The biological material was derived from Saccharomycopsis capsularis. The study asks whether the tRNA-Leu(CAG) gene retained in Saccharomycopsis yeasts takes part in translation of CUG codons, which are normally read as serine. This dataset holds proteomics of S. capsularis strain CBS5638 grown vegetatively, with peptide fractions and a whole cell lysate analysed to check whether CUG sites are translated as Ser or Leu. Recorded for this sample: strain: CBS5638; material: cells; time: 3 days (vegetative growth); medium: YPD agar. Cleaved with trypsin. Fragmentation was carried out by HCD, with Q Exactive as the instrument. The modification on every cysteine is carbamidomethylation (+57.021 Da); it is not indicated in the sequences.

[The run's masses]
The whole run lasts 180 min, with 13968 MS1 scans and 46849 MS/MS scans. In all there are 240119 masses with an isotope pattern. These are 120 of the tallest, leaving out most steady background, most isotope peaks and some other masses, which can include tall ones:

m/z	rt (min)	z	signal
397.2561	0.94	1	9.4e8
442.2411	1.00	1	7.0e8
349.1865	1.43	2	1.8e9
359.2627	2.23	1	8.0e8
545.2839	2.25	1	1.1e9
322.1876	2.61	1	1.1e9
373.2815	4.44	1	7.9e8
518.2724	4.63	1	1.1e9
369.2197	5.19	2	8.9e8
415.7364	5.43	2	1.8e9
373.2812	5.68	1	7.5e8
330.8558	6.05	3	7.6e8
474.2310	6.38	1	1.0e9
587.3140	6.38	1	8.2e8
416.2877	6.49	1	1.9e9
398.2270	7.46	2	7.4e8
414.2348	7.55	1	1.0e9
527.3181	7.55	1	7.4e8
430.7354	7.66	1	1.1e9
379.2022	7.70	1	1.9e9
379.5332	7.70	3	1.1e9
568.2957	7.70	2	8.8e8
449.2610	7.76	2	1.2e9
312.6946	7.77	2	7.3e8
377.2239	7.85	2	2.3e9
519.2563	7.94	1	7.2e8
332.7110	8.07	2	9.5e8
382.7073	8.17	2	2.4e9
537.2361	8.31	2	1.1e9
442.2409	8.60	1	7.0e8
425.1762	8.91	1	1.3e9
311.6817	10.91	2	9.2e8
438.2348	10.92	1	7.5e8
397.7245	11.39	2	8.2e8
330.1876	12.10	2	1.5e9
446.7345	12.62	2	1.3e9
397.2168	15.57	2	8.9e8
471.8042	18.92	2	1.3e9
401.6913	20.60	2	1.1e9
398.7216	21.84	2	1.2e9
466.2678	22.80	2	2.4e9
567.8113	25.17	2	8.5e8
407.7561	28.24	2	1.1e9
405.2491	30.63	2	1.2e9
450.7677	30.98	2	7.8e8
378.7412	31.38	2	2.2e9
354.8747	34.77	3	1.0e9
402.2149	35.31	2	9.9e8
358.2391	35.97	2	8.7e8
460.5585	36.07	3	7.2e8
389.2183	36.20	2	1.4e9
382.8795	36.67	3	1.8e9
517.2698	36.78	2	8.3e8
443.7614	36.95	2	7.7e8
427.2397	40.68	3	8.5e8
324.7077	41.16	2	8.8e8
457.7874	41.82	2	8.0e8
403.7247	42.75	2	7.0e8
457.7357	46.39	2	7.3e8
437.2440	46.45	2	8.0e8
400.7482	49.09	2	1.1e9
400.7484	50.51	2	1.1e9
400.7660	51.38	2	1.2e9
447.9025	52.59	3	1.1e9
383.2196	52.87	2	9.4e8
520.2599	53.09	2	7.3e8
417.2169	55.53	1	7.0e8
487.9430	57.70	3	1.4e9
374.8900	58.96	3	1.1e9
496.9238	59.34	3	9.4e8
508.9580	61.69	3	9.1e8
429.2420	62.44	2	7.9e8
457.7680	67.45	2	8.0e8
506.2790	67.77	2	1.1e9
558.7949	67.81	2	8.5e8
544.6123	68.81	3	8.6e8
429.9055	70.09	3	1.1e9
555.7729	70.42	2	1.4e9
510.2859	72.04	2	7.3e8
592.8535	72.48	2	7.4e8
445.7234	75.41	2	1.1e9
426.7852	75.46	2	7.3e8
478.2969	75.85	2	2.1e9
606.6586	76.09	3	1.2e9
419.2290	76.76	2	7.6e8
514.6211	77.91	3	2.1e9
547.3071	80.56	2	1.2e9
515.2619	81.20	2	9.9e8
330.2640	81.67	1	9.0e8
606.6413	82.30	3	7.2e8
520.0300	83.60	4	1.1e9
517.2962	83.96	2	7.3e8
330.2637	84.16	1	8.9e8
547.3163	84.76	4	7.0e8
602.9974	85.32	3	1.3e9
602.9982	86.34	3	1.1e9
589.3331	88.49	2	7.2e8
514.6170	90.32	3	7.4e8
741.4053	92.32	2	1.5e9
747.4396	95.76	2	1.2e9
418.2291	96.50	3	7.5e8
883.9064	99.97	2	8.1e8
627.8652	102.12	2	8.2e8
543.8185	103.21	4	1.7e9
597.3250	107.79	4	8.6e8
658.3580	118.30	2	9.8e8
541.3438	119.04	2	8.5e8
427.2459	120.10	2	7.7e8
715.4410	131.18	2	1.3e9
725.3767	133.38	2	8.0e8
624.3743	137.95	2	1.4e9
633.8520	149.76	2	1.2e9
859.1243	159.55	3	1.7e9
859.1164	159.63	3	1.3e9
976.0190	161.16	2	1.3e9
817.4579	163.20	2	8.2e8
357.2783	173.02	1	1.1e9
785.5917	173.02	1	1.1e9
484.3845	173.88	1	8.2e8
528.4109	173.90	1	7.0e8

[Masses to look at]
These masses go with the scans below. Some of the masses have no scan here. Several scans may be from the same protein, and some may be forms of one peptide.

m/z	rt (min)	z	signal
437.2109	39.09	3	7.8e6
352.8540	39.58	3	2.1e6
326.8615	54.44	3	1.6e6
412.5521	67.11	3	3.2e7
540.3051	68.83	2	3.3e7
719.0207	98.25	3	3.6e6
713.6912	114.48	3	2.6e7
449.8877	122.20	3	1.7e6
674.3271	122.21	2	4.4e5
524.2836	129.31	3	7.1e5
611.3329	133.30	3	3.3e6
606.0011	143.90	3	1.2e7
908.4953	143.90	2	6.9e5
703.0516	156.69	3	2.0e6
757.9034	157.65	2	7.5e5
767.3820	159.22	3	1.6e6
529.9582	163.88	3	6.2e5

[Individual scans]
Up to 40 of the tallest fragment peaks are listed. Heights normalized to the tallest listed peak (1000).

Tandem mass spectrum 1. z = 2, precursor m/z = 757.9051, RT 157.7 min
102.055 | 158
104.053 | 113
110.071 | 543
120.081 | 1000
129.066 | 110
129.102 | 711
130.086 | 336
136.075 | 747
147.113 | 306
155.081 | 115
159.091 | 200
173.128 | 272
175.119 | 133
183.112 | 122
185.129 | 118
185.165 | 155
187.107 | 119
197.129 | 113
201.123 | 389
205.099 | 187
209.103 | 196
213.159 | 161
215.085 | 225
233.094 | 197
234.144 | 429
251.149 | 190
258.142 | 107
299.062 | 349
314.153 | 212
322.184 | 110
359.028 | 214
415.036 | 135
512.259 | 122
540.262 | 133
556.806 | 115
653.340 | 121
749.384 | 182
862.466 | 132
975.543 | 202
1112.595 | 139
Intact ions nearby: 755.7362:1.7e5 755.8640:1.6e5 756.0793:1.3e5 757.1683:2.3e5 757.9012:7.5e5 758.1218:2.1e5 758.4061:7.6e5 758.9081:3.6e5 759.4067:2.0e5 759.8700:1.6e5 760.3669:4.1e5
Top hit: MTVAHLIECLLSK (near certain)
Protein: DNA-directed RNA polymerase subunit beta (DASC09_021200, A0AAV5QIN3, Saccharomycopsis crataegensis)
Peak identities:
102.055 | 158 (imm(E))
104.053 | 113 (imm(M))
110.071 | 543 (imm(H))
120.081 | 1000 (unknown)
129.066 | 110 (unknown)
129.102 | 711 (y1-H2O)
130.086 | 336 (y1-NH3)
136.075 | 747 (unknown)
147.113 | 306 (y1)
155.081 | 115 (unknown)
159.091 | 200 (unknown)
173.128 | 272 (unknown)
175.119 | 133 (unknown)
183.112 | 122 (unknown)
185.129 | 118 (unknown)
185.165 | 155 (unknown)
187.107 | 119 (unknown)
197.129 | 113 (unknown)
201.123 | 389 (unknown)
205.099 | 187 (a2)
209.103 | 196 (unknown)
213.159 | 161 (unknown)
215.085 | 225 (b2-H2O)
233.094 | 197 (b2)
234.144 | 429 (y2)
251.149 | 190 (unknown)
258.142 | 107 (unknown)
299.062 | 349 (unknown)
314.153 | 212 (b3-H2O)
322.184 | 110 (internal-AHL)
359.028 | 214 (unknown)
415.036 | 135 (unknown)
512.259 | 122 (a5)
540.262 | 133 (b5)
556.806 | 115 (y9++)
653.340 | 121 (b6)
749.384 | 182 (y6)
862.466 | 132 (y7)
975.543 | 202 (y8)
1112.595 | 139 (y9)

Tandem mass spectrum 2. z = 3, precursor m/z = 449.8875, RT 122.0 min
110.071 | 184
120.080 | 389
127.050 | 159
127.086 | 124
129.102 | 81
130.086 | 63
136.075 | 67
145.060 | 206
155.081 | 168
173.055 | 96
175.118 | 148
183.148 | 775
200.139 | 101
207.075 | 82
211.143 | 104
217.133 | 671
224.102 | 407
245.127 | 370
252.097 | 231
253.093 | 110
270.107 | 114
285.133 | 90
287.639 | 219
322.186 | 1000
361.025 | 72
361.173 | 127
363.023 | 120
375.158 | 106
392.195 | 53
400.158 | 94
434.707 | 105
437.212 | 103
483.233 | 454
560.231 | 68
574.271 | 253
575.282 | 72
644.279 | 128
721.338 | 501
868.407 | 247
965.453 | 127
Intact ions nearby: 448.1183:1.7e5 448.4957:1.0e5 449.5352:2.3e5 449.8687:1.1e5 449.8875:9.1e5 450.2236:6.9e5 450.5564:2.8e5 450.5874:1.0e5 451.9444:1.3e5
Top hit: DGPIPFFHDFR (near certain)
Protein: C-22 sterol desaturase ERG5 (DASC09_054930, A0AAV5QTV5, Saccharomycopsis crataegensis)
Peak identities:
110.071 | 184 (imm(H))
120.080 | 389 (imm(F))
127.050 | 159 (unknown)
127.086 | 124 (internal-GP-CO)
129.102 | 81 (unknown)
130.086 | 63 (unknown)
136.075 | 67 (unknown)
145.060 | 206 (a2)
155.081 | 168 (internal-GP)
173.055 | 96 (b2)
175.118 | 148 (y1)
183.148 | 775 (internal-PI-CO)
200.139 | 101 (unknown)
207.075 | 82 (unknown)
211.143 | 104 (internal-PI)
217.133 | 671 (internal-PF-CO)
224.102 | 407 (unknown)
245.127 | 370 (internal-PF)
252.097 | 231 (b3-H2O)
253.093 | 110 (internal-HD)
270.107 | 114 (b3)
285.133 | 90 (internal-FH)
287.639 | 219 (y4++)
322.186 | 1000 (y2)
361.025 | 72 (unknown)
361.173 | 127 (y5++)
363.023 | 120 (unknown)
375.158 | 106 (unknown)
392.195 | 53 (internal-PFF)
400.158 | 94 (internal-FHD)
434.707 | 105 (y6++)
437.212 | 103 (y3)
483.233 | 454 (y7++)
560.231 | 68 (unknown)
574.271 | 253 (y4)
575.282 | 72 (unknown)
644.279 | 128 (internal-PFFHD)
721.338 | 501 (y5)
868.407 | 247 (y6)
965.453 | 127 (y7)

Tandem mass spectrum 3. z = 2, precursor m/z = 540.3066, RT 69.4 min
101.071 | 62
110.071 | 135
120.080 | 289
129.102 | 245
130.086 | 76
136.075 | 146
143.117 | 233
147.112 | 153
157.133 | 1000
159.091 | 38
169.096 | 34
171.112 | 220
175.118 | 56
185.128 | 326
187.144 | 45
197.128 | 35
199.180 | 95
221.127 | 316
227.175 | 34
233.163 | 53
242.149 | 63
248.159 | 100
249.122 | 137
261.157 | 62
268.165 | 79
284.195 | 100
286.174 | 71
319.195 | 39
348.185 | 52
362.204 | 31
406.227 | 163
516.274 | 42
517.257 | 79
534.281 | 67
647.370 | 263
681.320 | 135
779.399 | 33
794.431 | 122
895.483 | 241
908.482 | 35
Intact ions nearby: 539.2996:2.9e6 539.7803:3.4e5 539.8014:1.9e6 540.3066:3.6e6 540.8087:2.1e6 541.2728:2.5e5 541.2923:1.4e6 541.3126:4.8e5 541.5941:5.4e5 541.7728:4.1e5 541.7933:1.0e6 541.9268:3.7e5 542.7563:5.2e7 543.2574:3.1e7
Top hit: AITFLQSATK (near certain)
Protein: Replication factor C subunit 2 (DASC09_022100, A0AAV5QIX7, Saccharomycopsis crataegensis)
Peak identities:
101.071 | 62 (imm(Q))
110.071 | 135 (unknown)
120.080 | 289 (imm(F))
129.102 | 245 (y1-H2O)
130.086 | 76 (y1-NH3)
136.075 | 146 (unknown)
143.117 | 233 (unknown)
147.112 | 153 (y1)
157.133 | 1000 (a2)
159.091 | 38 (unknown)
169.096 | 34 (unknown)
171.112 | 220 (unknown)
175.118 | 56 (unknown)
185.128 | 326 (b2)
187.144 | 45 (unknown)
197.128 | 35 (unknown)
199.180 | 95 (unknown)
221.127 | 316 (internal-TF-CO)
227.175 | 34 (unknown)
233.163 | 53 (internal-FL-CO)
242.149 | 63 (internal-LQ)
248.159 | 100 (y2)
249.122 | 137 (internal-TF)
261.157 | 62 (internal-FL)
268.165 | 79 (b3-H2O)
284.195 | 100 (unknown)
286.174 | 71 (b3)
319.195 | 39 (y3)
348.185 | 52 (unknown)
362.204 | 31 (internal-ITF)
406.227 | 163 (y4)
516.274 | 42 (y5-H2O)
517.257 | 79 (y5-NH3)
534.281 | 67 (y5)
647.370 | 263 (y6)
681.320 | 135 (unknown)
779.399 | 33 (unknown)
794.431 | 122 (y7)
895.483 | 241 (y8)
908.482 | 35 (unknown)

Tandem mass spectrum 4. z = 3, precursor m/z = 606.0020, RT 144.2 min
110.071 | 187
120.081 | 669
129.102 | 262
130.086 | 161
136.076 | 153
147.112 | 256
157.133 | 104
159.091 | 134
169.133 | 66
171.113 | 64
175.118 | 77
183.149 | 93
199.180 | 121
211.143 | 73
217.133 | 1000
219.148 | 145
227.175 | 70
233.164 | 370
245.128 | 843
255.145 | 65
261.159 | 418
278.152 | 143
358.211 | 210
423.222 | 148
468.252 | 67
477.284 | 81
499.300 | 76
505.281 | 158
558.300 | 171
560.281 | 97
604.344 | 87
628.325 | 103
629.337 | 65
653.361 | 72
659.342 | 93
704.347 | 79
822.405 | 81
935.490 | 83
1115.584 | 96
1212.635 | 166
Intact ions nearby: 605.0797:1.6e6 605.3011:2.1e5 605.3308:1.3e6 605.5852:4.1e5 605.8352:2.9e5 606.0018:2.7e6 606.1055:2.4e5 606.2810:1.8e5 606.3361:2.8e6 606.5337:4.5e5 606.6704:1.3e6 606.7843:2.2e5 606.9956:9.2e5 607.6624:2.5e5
Top hit: PFIFVPPLDHVYLMK (near certain)
Protein: Histone-lysine N-methyltransferase SET5 (DASC09_051480, A0AAV5QSM3, Saccharomycopsis crataegensis)
Peak identities:
110.071 | 187 (imm(H))
120.081 | 669 (imm(F))
129.102 | 262 (y1-H2O)
130.086 | 161 (y1-NH3)
136.076 | 153 (imm(Y))
147.112 | 256 (y1)
157.133 | 104 (unknown)
159.091 | 134 (unknown)
169.133 | 66 (unknown)
171.113 | 64 (unknown)
175.118 | 77 (unknown)
183.149 | 93 (internal-PL-CO)
199.180 | 121 (unknown)
211.143 | 73 (internal-PL)
217.133 | 1000 (a2)
219.148 | 145 (unknown)
227.175 | 70 (unknown)
233.164 | 370 (internal-FI-CO)
245.128 | 843 (b2)
255.145 | 65 (unknown)
261.159 | 418 (internal-FI)
278.152 | 143 (y2)
358.211 | 210 (b3)
423.222 | 148 (internal-PPLD)
468.252 | 67 (unknown)
477.284 | 81 (a4)
499.300 | 76 (unknown)
505.281 | 158 (b4)
558.300 | 171 (y9++)
560.281 | 97 (internal-PPLDH)
604.344 | 87 (b5)
628.325 | 103 (unknown)
629.337 | 65 (unknown)
653.361 | 72 (y5)
659.342 | 93 (unknown)
704.347 | 79 (unknown)
822.405 | 81 (unknown)
935.490 | 83 (unknown)
1115.584 | 96 (y9)
1212.635 | 166 (y10)

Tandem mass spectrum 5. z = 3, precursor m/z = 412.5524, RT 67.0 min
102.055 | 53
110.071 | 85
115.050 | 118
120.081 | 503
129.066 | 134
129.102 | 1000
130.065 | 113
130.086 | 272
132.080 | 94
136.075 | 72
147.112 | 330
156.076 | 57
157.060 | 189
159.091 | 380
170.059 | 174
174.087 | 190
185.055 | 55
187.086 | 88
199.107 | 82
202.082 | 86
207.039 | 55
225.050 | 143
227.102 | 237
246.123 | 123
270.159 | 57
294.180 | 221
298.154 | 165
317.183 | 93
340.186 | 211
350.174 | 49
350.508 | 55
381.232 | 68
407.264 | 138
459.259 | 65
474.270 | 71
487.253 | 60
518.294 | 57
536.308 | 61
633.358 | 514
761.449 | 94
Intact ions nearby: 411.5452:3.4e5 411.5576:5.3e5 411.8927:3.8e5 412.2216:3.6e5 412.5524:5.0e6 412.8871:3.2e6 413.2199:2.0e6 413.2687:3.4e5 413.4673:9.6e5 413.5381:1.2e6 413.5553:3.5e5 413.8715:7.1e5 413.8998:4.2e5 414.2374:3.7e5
Top hit: unidentified

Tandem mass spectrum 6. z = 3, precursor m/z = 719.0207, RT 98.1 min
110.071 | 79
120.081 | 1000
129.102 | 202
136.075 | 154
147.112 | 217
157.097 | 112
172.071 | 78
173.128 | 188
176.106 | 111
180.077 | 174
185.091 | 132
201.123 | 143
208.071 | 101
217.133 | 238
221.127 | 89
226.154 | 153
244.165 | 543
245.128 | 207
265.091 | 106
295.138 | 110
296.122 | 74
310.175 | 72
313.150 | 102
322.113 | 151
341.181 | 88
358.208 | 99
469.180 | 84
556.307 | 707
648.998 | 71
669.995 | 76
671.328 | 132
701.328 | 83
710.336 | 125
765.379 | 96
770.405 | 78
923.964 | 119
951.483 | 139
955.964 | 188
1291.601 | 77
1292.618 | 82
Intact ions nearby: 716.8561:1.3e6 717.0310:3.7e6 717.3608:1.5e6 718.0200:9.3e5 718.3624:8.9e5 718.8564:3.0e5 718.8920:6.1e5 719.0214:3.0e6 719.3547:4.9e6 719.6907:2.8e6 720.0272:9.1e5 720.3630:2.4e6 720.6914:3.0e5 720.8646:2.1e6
Top hit: FPSEIRPFYTM[Oxidation]VDPTNPK (very likely)
Protein: aspartate--tRNA ligase (DASC09_031610, A0AAV5QMP2, Saccharomycopsis crataegensis)
Peak identities:
110.071 | 79 (unknown)
120.081 | 1000 (imm(F))
129.102 | 202 (y1-H2O)
136.075 | 154 (imm(Y))
147.112 | 217 (y1)
157.097 | 112 (internal-PS-CO)
172.071 | 78 (unknown)
173.128 | 188 (unknown)
176.106 | 111 (unknown)
180.077 | 174 (unknown)
185.091 | 132 (internal-PS)
201.123 | 143 (unknown)
208.071 | 101 (unknown)
217.133 | 238 (a2)
221.127 | 89 (y4-H2O++)
226.154 | 153 (y2-H2O)
244.165 | 543 (y2)
245.128 | 207 (b2)
265.091 | 106 (unknown)
295.138 | 110 (internal-PTN-H2O)
296.122 | 74 (unknown)
310.175 | 72 (unknown)
313.150 | 102 (internal-PTN)
322.113 | 151 (unknown)
341.181 | 88 (y3-NH3)
358.208 | 99 (y3)
469.180 | 84 (unknown)
556.307 | 707 (y5)
648.998 | 71 (unknown)
669.995 | 76 (y17+++)
671.328 | 132 (y6)
701.328 | 83 (unknown)
710.336 | 125 (unknown)
765.379 | 96 (unknown)
770.405 | 78 (y7)
923.964 | 119 (y16-CH4SO++)
951.483 | 139 (unknown)
955.964 | 188 (y16++)
1291.601 | 77 (unknown)
1292.618 | 82 (unknown)

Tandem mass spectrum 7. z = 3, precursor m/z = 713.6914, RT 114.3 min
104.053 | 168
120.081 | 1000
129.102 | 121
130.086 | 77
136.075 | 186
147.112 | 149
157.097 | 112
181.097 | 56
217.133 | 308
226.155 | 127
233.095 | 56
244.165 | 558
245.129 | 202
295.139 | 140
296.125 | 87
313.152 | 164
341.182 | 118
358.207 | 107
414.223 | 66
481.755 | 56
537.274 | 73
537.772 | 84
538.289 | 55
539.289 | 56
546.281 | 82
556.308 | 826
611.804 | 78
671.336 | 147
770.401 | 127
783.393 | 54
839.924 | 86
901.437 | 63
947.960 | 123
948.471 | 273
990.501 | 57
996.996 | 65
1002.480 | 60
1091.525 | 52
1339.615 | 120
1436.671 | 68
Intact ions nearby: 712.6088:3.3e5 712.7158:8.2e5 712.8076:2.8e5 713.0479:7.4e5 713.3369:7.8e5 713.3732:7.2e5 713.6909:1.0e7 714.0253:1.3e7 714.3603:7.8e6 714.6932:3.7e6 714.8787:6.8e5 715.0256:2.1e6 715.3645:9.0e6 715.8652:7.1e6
Against scan 6, the neutral mass is about 15.99 Da lighter. The peaks in common include scan 6's b2, y1, y2, y3, y5, y6 and y7. Moved by the same mass, divided by the ion's charge: scan 6's y16++ to 947.960.
Top hit: FPSEIRPFYTMVDPTNPK (near certain)
Protein: aspartate--tRNA ligase (DASC09_031610, A0AAV5QMP2, Saccharomycopsis crataegensis)
Peak identities:
104.053 | 168 (imm(M))
120.081 | 1000 (imm(F))
129.102 | 121 (y1-H2O)
130.086 | 77 (y1-NH3)
136.075 | 186 (imm(Y))
147.112 | 149 (y1)
157.097 | 112 (unknown)
181.097 | 56 (unknown)
217.133 | 308 (a2)
226.155 | 127 (y2-H2O)
233.095 | 56 (internal-TM)
244.165 | 558 (y2)
245.129 | 202 (b2)
295.139 | 140 (internal-PTN-H2O)
296.125 | 87 (unknown)
313.152 | 164 (internal-PTN)
341.182 | 118 (y3-NH3)
358.207 | 107 (y3)
414.223 | 66 (b7++)
481.755 | 56 (unknown)
537.274 | 73 (unknown)
537.772 | 84 (unknown)
538.289 | 55 (y5-H2O)
539.289 | 56 (y5-NH3)
546.281 | 82 (unknown)
556.308 | 826 (y5)
611.804 | 78 (unknown)
671.336 | 147 (y6)
770.401 | 127 (y7)
783.393 | 54 (y13++)
839.924 | 86 (y14++)
901.437 | 63 (y8)
947.960 | 123 (y16++)
948.471 | 273 (b16++)
990.501 | 57 (unknown)
996.996 | 65 (b17++)
1002.480 | 60 (y9)
1091.525 | 52 (unknown)
1339.615 | 120 (unknown)
1436.671 | 68 (unknown)

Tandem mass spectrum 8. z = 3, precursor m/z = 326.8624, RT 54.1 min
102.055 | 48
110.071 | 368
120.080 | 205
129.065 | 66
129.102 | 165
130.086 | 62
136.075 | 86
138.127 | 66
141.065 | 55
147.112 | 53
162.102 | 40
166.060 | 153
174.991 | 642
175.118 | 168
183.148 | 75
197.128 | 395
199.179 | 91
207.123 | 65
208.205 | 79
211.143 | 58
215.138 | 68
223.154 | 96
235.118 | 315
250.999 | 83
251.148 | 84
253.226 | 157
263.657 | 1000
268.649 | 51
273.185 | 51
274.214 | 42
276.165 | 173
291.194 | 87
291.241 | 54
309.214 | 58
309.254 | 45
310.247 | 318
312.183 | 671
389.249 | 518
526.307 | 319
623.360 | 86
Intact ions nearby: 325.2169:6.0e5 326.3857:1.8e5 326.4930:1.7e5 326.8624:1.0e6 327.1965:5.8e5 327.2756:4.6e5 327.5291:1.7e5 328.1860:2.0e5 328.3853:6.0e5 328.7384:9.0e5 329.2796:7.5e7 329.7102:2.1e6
Top hit: ELLPHITR (very likely)
Protein: DNA-directed RNA polymerase subunit beta (DASC09_021200, A0AAV5QIN3, Saccharomycopsis crataegensis)
Peak identities:
102.055 | 48 (a1)
110.071 | 368 (imm(H))
120.080 | 205 (unknown)
129.065 | 66 (unknown)
129.102 | 165 (unknown)
130.086 | 62 (unknown)
136.075 | 86 (unknown)
138.127 | 66 (unknown)
141.065 | 55 (unknown)
147.112 | 53 (unknown)
162.102 | 40 (unknown)
166.060 | 153 (unknown)
174.991 | 642 (unknown)
175.118 | 168 (y1)
183.148 | 75 (internal-LP-CO)
197.128 | 395 (unknown)
199.179 | 91 (unknown)
207.123 | 65 (internal-PH-CO)
208.205 | 79 (unknown)
211.143 | 58 (internal-LP)
215.138 | 68 (a2)
223.154 | 96 (internal-HI-CO)
235.118 | 315 (internal-PH)
250.999 | 83 (unknown)
251.148 | 84 (internal-HI)
253.226 | 157 (unknown)
263.657 | 1000 (y4++)
268.649 | 51 (unknown)
273.185 | 51 (unknown)
274.214 | 42 (unknown)
276.165 | 173 (y2)
291.194 | 87 (unknown)
291.241 | 54 (unknown)
309.214 | 58 (unknown)
309.254 | 45 (unknown)
310.247 | 318 (unknown)
312.183 | 671 (y5++)
389.249 | 518 (y3)
526.307 | 319 (y4)
623.360 | 86 (y5)

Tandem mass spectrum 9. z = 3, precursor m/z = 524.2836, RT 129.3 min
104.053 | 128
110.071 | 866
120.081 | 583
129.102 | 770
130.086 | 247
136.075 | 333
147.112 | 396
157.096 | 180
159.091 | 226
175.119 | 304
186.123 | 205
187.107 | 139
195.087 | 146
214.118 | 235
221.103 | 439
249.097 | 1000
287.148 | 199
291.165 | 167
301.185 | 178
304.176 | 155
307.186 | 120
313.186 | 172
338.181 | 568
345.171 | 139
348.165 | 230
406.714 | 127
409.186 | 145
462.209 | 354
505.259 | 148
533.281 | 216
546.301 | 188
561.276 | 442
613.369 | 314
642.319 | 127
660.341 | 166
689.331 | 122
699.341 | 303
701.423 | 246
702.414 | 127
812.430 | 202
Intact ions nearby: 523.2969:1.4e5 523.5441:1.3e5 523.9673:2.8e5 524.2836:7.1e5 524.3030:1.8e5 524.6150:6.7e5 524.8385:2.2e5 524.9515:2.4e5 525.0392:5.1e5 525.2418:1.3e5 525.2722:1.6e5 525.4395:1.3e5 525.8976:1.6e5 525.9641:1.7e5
Top hit: [Gln->pyro-Glu]-QHVNVVVIGHVDSGK (near certain)
Protein: Elongation factor 1-alpha (DASC09_009800, A0AAV5QFD5, Saccharomycopsis crataegensis)
Peak identities:
104.053 | 128 (unknown)
110.071 | 866 (imm(H))
120.081 | 583 (unknown)
129.102 | 770 (y1-H2O)
130.086 | 247 (y1-NH3)
136.075 | 333 (unknown)
147.112 | 396 (y1)
157.096 | 180 (unknown)
159.091 | 226 (unknown)
175.119 | 304 (unknown)
186.123 | 205 (y2-H2O)
187.107 | 139 (y2-NH3)
195.087 | 146 (y4-NH3++)
214.118 | 235 (internal-VN)
221.103 | 439 (a2)
249.097 | 1000 (b2)
287.148 | 199 (unknown)
291.165 | 167 (y3)
301.185 | 178 (unknown)
304.176 | 155 (unknown)
307.186 | 120 (unknown)
313.186 | 172 (internal-VNV)
338.181 | 568 (unknown)
345.171 | 139 (unknown)
348.165 | 230 (b3)
406.714 | 127 (y8++)
409.186 | 145 (unknown)
462.209 | 354 (b4)
505.259 | 148 (y5)
533.281 | 216 (a5)
546.301 | 188 (unknown)
561.276 | 442 (b5)
613.369 | 314 (unknown)
642.319 | 127 (y6)
660.341 | 166 (b6)
689.331 | 122 (unknown)
699.341 | 303 (y7)
701.423 | 246 (unknown)
702.414 | 127 (unknown)
812.430 | 202 (y8)

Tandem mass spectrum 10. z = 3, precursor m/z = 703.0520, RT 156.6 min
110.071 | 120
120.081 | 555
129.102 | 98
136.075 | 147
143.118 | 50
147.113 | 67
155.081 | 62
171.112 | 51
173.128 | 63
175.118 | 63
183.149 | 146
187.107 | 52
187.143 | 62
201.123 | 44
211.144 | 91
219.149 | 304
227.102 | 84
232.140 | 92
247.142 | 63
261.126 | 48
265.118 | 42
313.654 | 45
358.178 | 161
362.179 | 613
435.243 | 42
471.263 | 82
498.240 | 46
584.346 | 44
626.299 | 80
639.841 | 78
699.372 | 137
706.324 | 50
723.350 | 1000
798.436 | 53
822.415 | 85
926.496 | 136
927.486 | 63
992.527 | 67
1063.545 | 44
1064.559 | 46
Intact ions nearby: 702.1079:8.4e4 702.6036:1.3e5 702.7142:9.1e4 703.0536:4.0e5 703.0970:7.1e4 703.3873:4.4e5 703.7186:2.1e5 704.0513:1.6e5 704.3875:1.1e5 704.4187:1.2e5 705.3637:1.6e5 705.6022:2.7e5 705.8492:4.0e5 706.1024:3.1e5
Top hit: FVPIM[Oxidation]LLDVAGLVPGAHEGR (very likely)
Protein: OBG-type G domain-containing protein (DASC09_017620, A0AAV5QI16, Saccharomycopsis crataegensis)
Peak identities:
110.071 | 120 (imm(H))
120.081 | 555 (imm(F))
129.102 | 98 (unknown)
136.075 | 147 (unknown)
143.118 | 50 (internal-VA-CO)
147.113 | 67 (unknown)
155.081 | 62 (internal-PG)
171.112 | 51 (internal-VA)
173.128 | 63 (unknown)
175.118 | 63 (y1)
183.149 | 146 (internal-PI-CO)
187.107 | 52 (unknown)
187.143 | 62 (unknown)
201.123 | 44 (unknown)
211.144 | 91 (internal-PI)
219.149 | 304 (a2)
227.102 | 84 (unknown)
232.140 | 92 (y2)
247.142 | 63 (b2)
261.126 | 48 (internal-IM[Oxidation])
265.118 | 42 (unknown)
313.654 | 45 (y6++)
358.178 | 161 (internal-PIM[Oxidation])
362.179 | 613 (y7++)
435.243 | 42 (unknown)
471.263 | 82 (internal-PIM[Oxidation]L)
498.240 | 46 (y4)
584.346 | 44 (internal-PIM[Oxidation]LL)
626.299 | 80 (y6)
639.841 | 78 (unknown)
699.372 | 137 (internal-PIM[Oxidation]LLD)
706.324 | 50 (y7-NH3)
723.350 | 1000 (y7)
798.436 | 53 (unknown)
822.415 | 85 (y8)
926.496 | 136 (unknown)
927.486 | 63 (b8-H2O)
992.527 | 67 (y10)
1063.545 | 44 (y11)
1064.559 | 46 (unknown)

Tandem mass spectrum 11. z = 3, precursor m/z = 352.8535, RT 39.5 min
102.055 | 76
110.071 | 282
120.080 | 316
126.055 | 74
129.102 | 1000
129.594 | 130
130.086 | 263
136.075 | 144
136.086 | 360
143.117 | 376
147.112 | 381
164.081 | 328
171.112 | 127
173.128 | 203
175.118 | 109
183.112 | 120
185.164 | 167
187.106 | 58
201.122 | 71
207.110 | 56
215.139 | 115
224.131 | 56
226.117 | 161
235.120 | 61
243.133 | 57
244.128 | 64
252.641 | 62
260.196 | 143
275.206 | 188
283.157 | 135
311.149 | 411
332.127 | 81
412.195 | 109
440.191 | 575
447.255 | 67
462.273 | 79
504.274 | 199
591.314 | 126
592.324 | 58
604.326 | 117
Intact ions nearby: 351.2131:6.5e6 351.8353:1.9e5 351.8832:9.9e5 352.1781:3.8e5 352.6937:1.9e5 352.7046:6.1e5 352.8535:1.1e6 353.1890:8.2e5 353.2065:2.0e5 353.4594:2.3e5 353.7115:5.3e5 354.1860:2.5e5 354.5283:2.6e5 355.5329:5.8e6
Top hit: [Delta:H(2)C(2)]-HFELGGDKK (very likely)
Protein: Ribosomal 60S subunit protein L42B (DASC09_056540, A0AAV5QVU4, Saccharomycopsis crataegensis)
Peak identities:
102.055 | 76 (imm(E))
110.071 | 282 (imm(H))
120.080 | 316 (imm(F))
126.055 | 74 (unknown)
129.102 | 1000 (y1-H2O)
129.594 | 130 (y2-NH3++)
130.086 | 263 (y1-NH3)
136.075 | 144 (unknown)
136.086 | 360 (a1)
143.117 | 376 (internal-LG-CO)
147.112 | 381 (y1)
164.081 | 328 (b1)
171.112 | 127 (internal-LG)
173.128 | 203 (unknown)
175.118 | 109 (unknown)
183.112 | 120 (unknown)
185.164 | 167 (unknown)
187.106 | 58 (y3-NH3++)
201.122 | 71 (unknown)
207.110 | 56 (unknown)
215.139 | 115 (internal-EL-CO)
224.131 | 56 (y4++)
226.117 | 161 (unknown)
235.120 | 61 (unknown)
243.133 | 57 (internal-EL)
244.128 | 64 (y5-NH3++)
252.641 | 62 (y5++)
260.196 | 143 (unknown)
275.206 | 188 (y2)
283.157 | 135 (a2)
311.149 | 411 (b2)
332.127 | 81 (unknown)
412.195 | 109 (a3)
440.191 | 575 (b3)
447.255 | 67 (y4)
462.273 | 79 (unknown)
504.274 | 199 (y5)
591.314 | 126 (unknown)
592.324 | 58 (unknown)
604.326 | 117 (unknown)

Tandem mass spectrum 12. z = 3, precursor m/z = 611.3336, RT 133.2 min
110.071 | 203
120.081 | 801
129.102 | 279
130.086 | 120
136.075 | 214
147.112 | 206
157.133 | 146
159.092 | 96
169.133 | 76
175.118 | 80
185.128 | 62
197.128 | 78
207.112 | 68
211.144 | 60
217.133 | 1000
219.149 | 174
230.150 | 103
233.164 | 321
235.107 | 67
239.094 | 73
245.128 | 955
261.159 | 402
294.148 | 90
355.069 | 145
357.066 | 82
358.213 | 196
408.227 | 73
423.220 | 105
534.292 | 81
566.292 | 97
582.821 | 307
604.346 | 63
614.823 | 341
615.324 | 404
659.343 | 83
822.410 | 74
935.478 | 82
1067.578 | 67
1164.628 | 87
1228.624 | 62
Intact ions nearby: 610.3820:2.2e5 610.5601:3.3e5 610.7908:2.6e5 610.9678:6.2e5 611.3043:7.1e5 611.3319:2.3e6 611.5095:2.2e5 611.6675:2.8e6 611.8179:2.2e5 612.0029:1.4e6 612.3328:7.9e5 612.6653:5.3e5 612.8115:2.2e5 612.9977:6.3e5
Relative to scan 4, this peptide measures about 15.99 Da heavier. Recurring here: scan 4's b2, b3, b5 and y1. Moved by the same mass, divided by the ion's charge: scan 4's y2 to 294.148, y9++ to 566.292, y10 to 1228.624.
Top hit: PFIFVPPLDHVYLM[Oxidation]K (likely)
Protein: Histone-lysine N-methyltransferase SET5 (DASC09_051480, A0AAV5QSM3, Saccharomycopsis crataegensis), if the peptide is right
Peak identities:
110.071 | 203 (imm(H))
120.081 | 801 (imm(F))
129.102 | 279 (y1-H2O)
130.086 | 120 (y1-NH3)
136.075 | 214 (imm(Y))
147.112 | 206 (y1)
157.133 | 146 (unknown)
159.092 | 96 (unknown)
169.133 | 76 (internal-VP-CO)
175.118 | 80 (unknown)
185.128 | 62 (unknown)
197.128 | 78 (internal-VP)
207.112 | 68 (unknown)
211.144 | 60 (internal-PL)
217.133 | 1000 (a2)
219.149 | 174 (unknown)
230.150 | 103 (y2-CH4SO)
233.164 | 321 (internal-FI-CO)
235.107 | 67 (unknown)
239.094 | 73 (unknown)
245.128 | 955 (b2)
261.159 | 402 (internal-FI)
294.148 | 90 (y2)
355.069 | 145 (unknown)
357.066 | 82 (unknown)
358.213 | 196 (b3)
408.227 | 73 (internal-FIF)
423.220 | 105 (internal-PPLD)
534.292 | 81 (y9-CH4SO++)
566.292 | 97 (y9++)
582.821 | 307 (y10-CH4SO++)
604.346 | 63 (b5)
614.823 | 341 (y10++)
615.324 | 404 (y10++ 13C)
659.343 | 83 (unknown)
822.410 | 74 (unknown)
935.478 | 82 (unknown)
1067.578 | 67 (y9-CH4SO)
1164.628 | 87 (unknown)
1228.624 | 62 (y10)

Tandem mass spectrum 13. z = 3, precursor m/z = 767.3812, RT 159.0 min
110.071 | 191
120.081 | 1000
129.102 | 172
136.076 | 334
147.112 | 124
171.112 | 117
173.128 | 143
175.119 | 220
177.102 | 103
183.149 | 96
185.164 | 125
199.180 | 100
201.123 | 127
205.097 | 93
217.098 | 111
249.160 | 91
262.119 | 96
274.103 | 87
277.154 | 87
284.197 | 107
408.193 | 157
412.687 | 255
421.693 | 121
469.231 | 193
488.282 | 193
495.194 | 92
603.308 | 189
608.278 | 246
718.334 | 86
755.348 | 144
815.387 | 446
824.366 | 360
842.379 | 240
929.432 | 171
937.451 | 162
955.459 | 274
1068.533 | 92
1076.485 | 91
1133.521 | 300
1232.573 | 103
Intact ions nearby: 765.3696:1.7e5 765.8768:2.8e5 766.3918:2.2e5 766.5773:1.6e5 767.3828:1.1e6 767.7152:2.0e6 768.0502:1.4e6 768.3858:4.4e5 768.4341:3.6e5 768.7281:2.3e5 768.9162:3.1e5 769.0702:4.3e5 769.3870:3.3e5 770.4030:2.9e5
Top hit: unidentified

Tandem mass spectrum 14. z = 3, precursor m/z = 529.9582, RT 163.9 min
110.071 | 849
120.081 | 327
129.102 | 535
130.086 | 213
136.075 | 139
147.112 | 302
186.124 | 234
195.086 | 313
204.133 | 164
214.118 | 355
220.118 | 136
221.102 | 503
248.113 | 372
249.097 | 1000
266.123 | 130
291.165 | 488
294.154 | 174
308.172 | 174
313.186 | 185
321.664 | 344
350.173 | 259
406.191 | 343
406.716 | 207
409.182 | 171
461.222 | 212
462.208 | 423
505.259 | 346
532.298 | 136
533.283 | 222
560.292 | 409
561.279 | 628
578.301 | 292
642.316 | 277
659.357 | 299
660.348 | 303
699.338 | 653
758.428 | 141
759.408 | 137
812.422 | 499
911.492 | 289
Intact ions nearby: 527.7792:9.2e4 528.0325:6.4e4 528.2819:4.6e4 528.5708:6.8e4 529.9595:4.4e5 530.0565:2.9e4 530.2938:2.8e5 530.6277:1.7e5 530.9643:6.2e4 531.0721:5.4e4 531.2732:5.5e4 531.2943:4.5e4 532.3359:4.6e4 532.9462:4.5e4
Compared with scan 9, this peptide measures about 17.02 Da heavier. The peaks in common include scan 9's y1, y3, y5, y6, y7, y8 and y8++. Shifted by that mass: that scan's b2 to 266.123, b5 to 578.301.
Top hit: QHVNVVVIGHVDSGK (near certain)
Protein: Elongation factor 1-alpha (DASC09_009800, A0AAV5QFD5, Saccharomycopsis crataegensis)
Peak identities:
110.071 | 849 (imm(H))
120.081 | 327 (unknown)
129.102 | 535 (y1-H2O)
130.086 | 213 (y1-NH3)
136.075 | 139 (unknown)
147.112 | 302 (y1)
186.124 | 234 (y2-H2O)
195.086 | 313 (y4-NH3++)
204.133 | 164 (y2)
214.118 | 355 (internal-VN)
220.118 | 136 (unknown)
221.102 | 503 (unknown)
248.113 | 372 (b2-H2O)
249.097 | 1000 (b2-NH3)
266.123 | 130 (b2)
291.165 | 488 (y3)
294.154 | 174 (internal-GHV)
308.172 | 174 (internal-IGH)
313.186 | 185 (internal-VNV)
321.664 | 344 (y6++)
350.173 | 259 (y7++)
406.191 | 343 (y4)
406.716 | 207 (y8++)
409.182 | 171 (internal-GHVD)
461.222 | 212 (b4-H2O)
462.208 | 423 (b4-NH3)
505.259 | 346 (y5)
532.298 | 136 (unknown)
533.283 | 222 (unknown)
560.292 | 409 (b5-H2O)
561.279 | 628 (b5-NH3)
578.301 | 292 (b5)
642.316 | 277 (y6)
659.357 | 299 (b6-H2O)
660.348 | 303 (b6-NH3)
699.338 | 653 (y7)
758.428 | 141 (b7-H2O)
759.408 | 137 (b7-NH3)
812.422 | 499 (y8)
911.492 | 289 (y9)

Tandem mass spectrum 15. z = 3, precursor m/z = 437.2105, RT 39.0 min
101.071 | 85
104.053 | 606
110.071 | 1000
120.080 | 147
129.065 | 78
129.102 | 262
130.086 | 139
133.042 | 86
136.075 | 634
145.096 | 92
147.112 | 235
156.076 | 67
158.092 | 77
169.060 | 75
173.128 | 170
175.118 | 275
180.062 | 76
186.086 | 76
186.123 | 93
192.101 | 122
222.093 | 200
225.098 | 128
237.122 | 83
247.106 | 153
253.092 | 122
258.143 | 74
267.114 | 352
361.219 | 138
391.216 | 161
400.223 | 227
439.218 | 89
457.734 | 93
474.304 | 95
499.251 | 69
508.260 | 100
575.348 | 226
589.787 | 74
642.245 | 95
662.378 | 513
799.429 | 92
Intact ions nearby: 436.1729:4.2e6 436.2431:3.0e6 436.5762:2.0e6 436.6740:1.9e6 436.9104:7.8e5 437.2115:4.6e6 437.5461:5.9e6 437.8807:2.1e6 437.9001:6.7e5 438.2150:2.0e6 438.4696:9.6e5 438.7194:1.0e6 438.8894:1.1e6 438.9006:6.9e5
Top hit: MYTDHSTLSVR (near certain)
Protein: DNA-directed RNA polymerase subunit beta (DASC09_021200, A0AAV5QIN3, Saccharomycopsis crataegensis)
Peak identities:
101.071 | 85 (unknown)
104.053 | 606 (imm(M))
110.071 | 1000 (imm(H))
120.080 | 147 (unknown)
129.065 | 78 (unknown)
129.102 | 262 (unknown)
130.086 | 139 (unknown)
133.042 | 86 (unknown)
136.075 | 634 (imm(Y))
145.096 | 92 (unknown)
147.112 | 235 (unknown)
156.076 | 67 (unknown)
158.092 | 77 (y1-NH3)
169.060 | 75 (unknown)
173.128 | 170 (unknown)
175.118 | 275 (y1)
180.062 | 76 (unknown)
186.086 | 76 (unknown)
186.123 | 93 (unknown)
192.101 | 122 (unknown)
222.093 | 200 (unknown)
225.098 | 128 (internal-HS)
237.122 | 83 (unknown)
247.106 | 153 (unknown)
253.092 | 122 (internal-DH)
258.143 | 74 (unknown)
267.114 | 352 (a2)
361.219 | 138 (y3)
391.216 | 161 (y7-H2O++)
400.223 | 227 (y7++)
439.218 | 89 (unknown)
457.734 | 93 (y8++)
474.304 | 95 (y4)
499.251 | 69 (y9-H2O++)
508.260 | 100 (y9++)
575.348 | 226 (y5)
589.787 | 74 (y10++)
642.245 | 95 (unknown)
662.378 | 513 (y6)
799.429 | 92 (y7)

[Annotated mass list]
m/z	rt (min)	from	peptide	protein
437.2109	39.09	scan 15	MYTDHSTLSVR	DNA-directed RNA polymerase subunit beta (A0AAV5QIN3)
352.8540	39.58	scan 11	[Delta:H(2)C(2)]-HFELGGDKK	Ribosomal 60S subunit protein L42B (A0AAV5QVU4)
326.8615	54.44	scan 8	ELLPHITR	DNA-directed RNA polymerase subunit beta (A0AAV5QIN3)
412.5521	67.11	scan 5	unknown	-
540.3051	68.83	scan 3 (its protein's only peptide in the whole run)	AITFLQSATK	Replication factor C subunit 2 (A0AAV5QIX7) (rests on one peptide)
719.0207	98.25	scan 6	FPSEIRPFYTM[Oxidation]VDPTNPK	aspartate--tRNA ligase (A0AAV5QMP2)
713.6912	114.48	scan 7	FPSEIRPFYTMVDPTNPK	aspartate--tRNA ligase (A0AAV5QMP2)
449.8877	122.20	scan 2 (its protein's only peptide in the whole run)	DGPIPFFHDFR	C-22 sterol desaturase ERG5 (A0AAV5QTV5) (rests on one peptide)
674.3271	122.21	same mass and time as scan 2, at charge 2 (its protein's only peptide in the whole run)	DGPIPFFHDFR	C-22 sterol desaturase ERG5 (A0AAV5QTV5) (rests on one peptide)
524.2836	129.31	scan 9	[Gln->pyro-Glu]-QHVNVVVIGHVDSGK	Elongation factor 1-alpha (A0AAV5QFD5)
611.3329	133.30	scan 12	PFIFVPPLDHVYLM[Oxidation]K (uncertain)	Histone-lysine N-methyltransferase SET5 (A0AAV5QSM3), if the peptide is right
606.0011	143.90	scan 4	PFIFVPPLDHVYLMK	Histone-lysine N-methyltransferase SET5 (A0AAV5QSM3)
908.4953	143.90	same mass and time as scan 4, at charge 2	PFIFVPPLDHVYLMK	Histone-lysine N-methyltransferase SET5 (A0AAV5QSM3)
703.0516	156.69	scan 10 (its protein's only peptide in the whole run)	FVPIM[Oxidation]LLDVAGLVPGAHEGR	OBG-type G domain-containing protein (A0AAV5QI16) (rests on one peptide)
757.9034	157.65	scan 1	MTVAHLIECLLSK	DNA-directed RNA polymerase subunit beta (A0AAV5QIN3)
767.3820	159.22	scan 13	unknown	-
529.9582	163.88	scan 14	QHVNVVVIGHVDSGK	Elongation factor 1-alpha (A0AAV5QFD5)

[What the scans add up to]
- Scans 1, 8 and 15: 3 peptides of DNA-directed RNA polymerase subunit beta (DASC09_021200, A0AAV5QIN3, Saccharomycopsis crataegensis). These scans cover residues 366-373, 1026-1038 and 1221-1231 of its 1231 residues.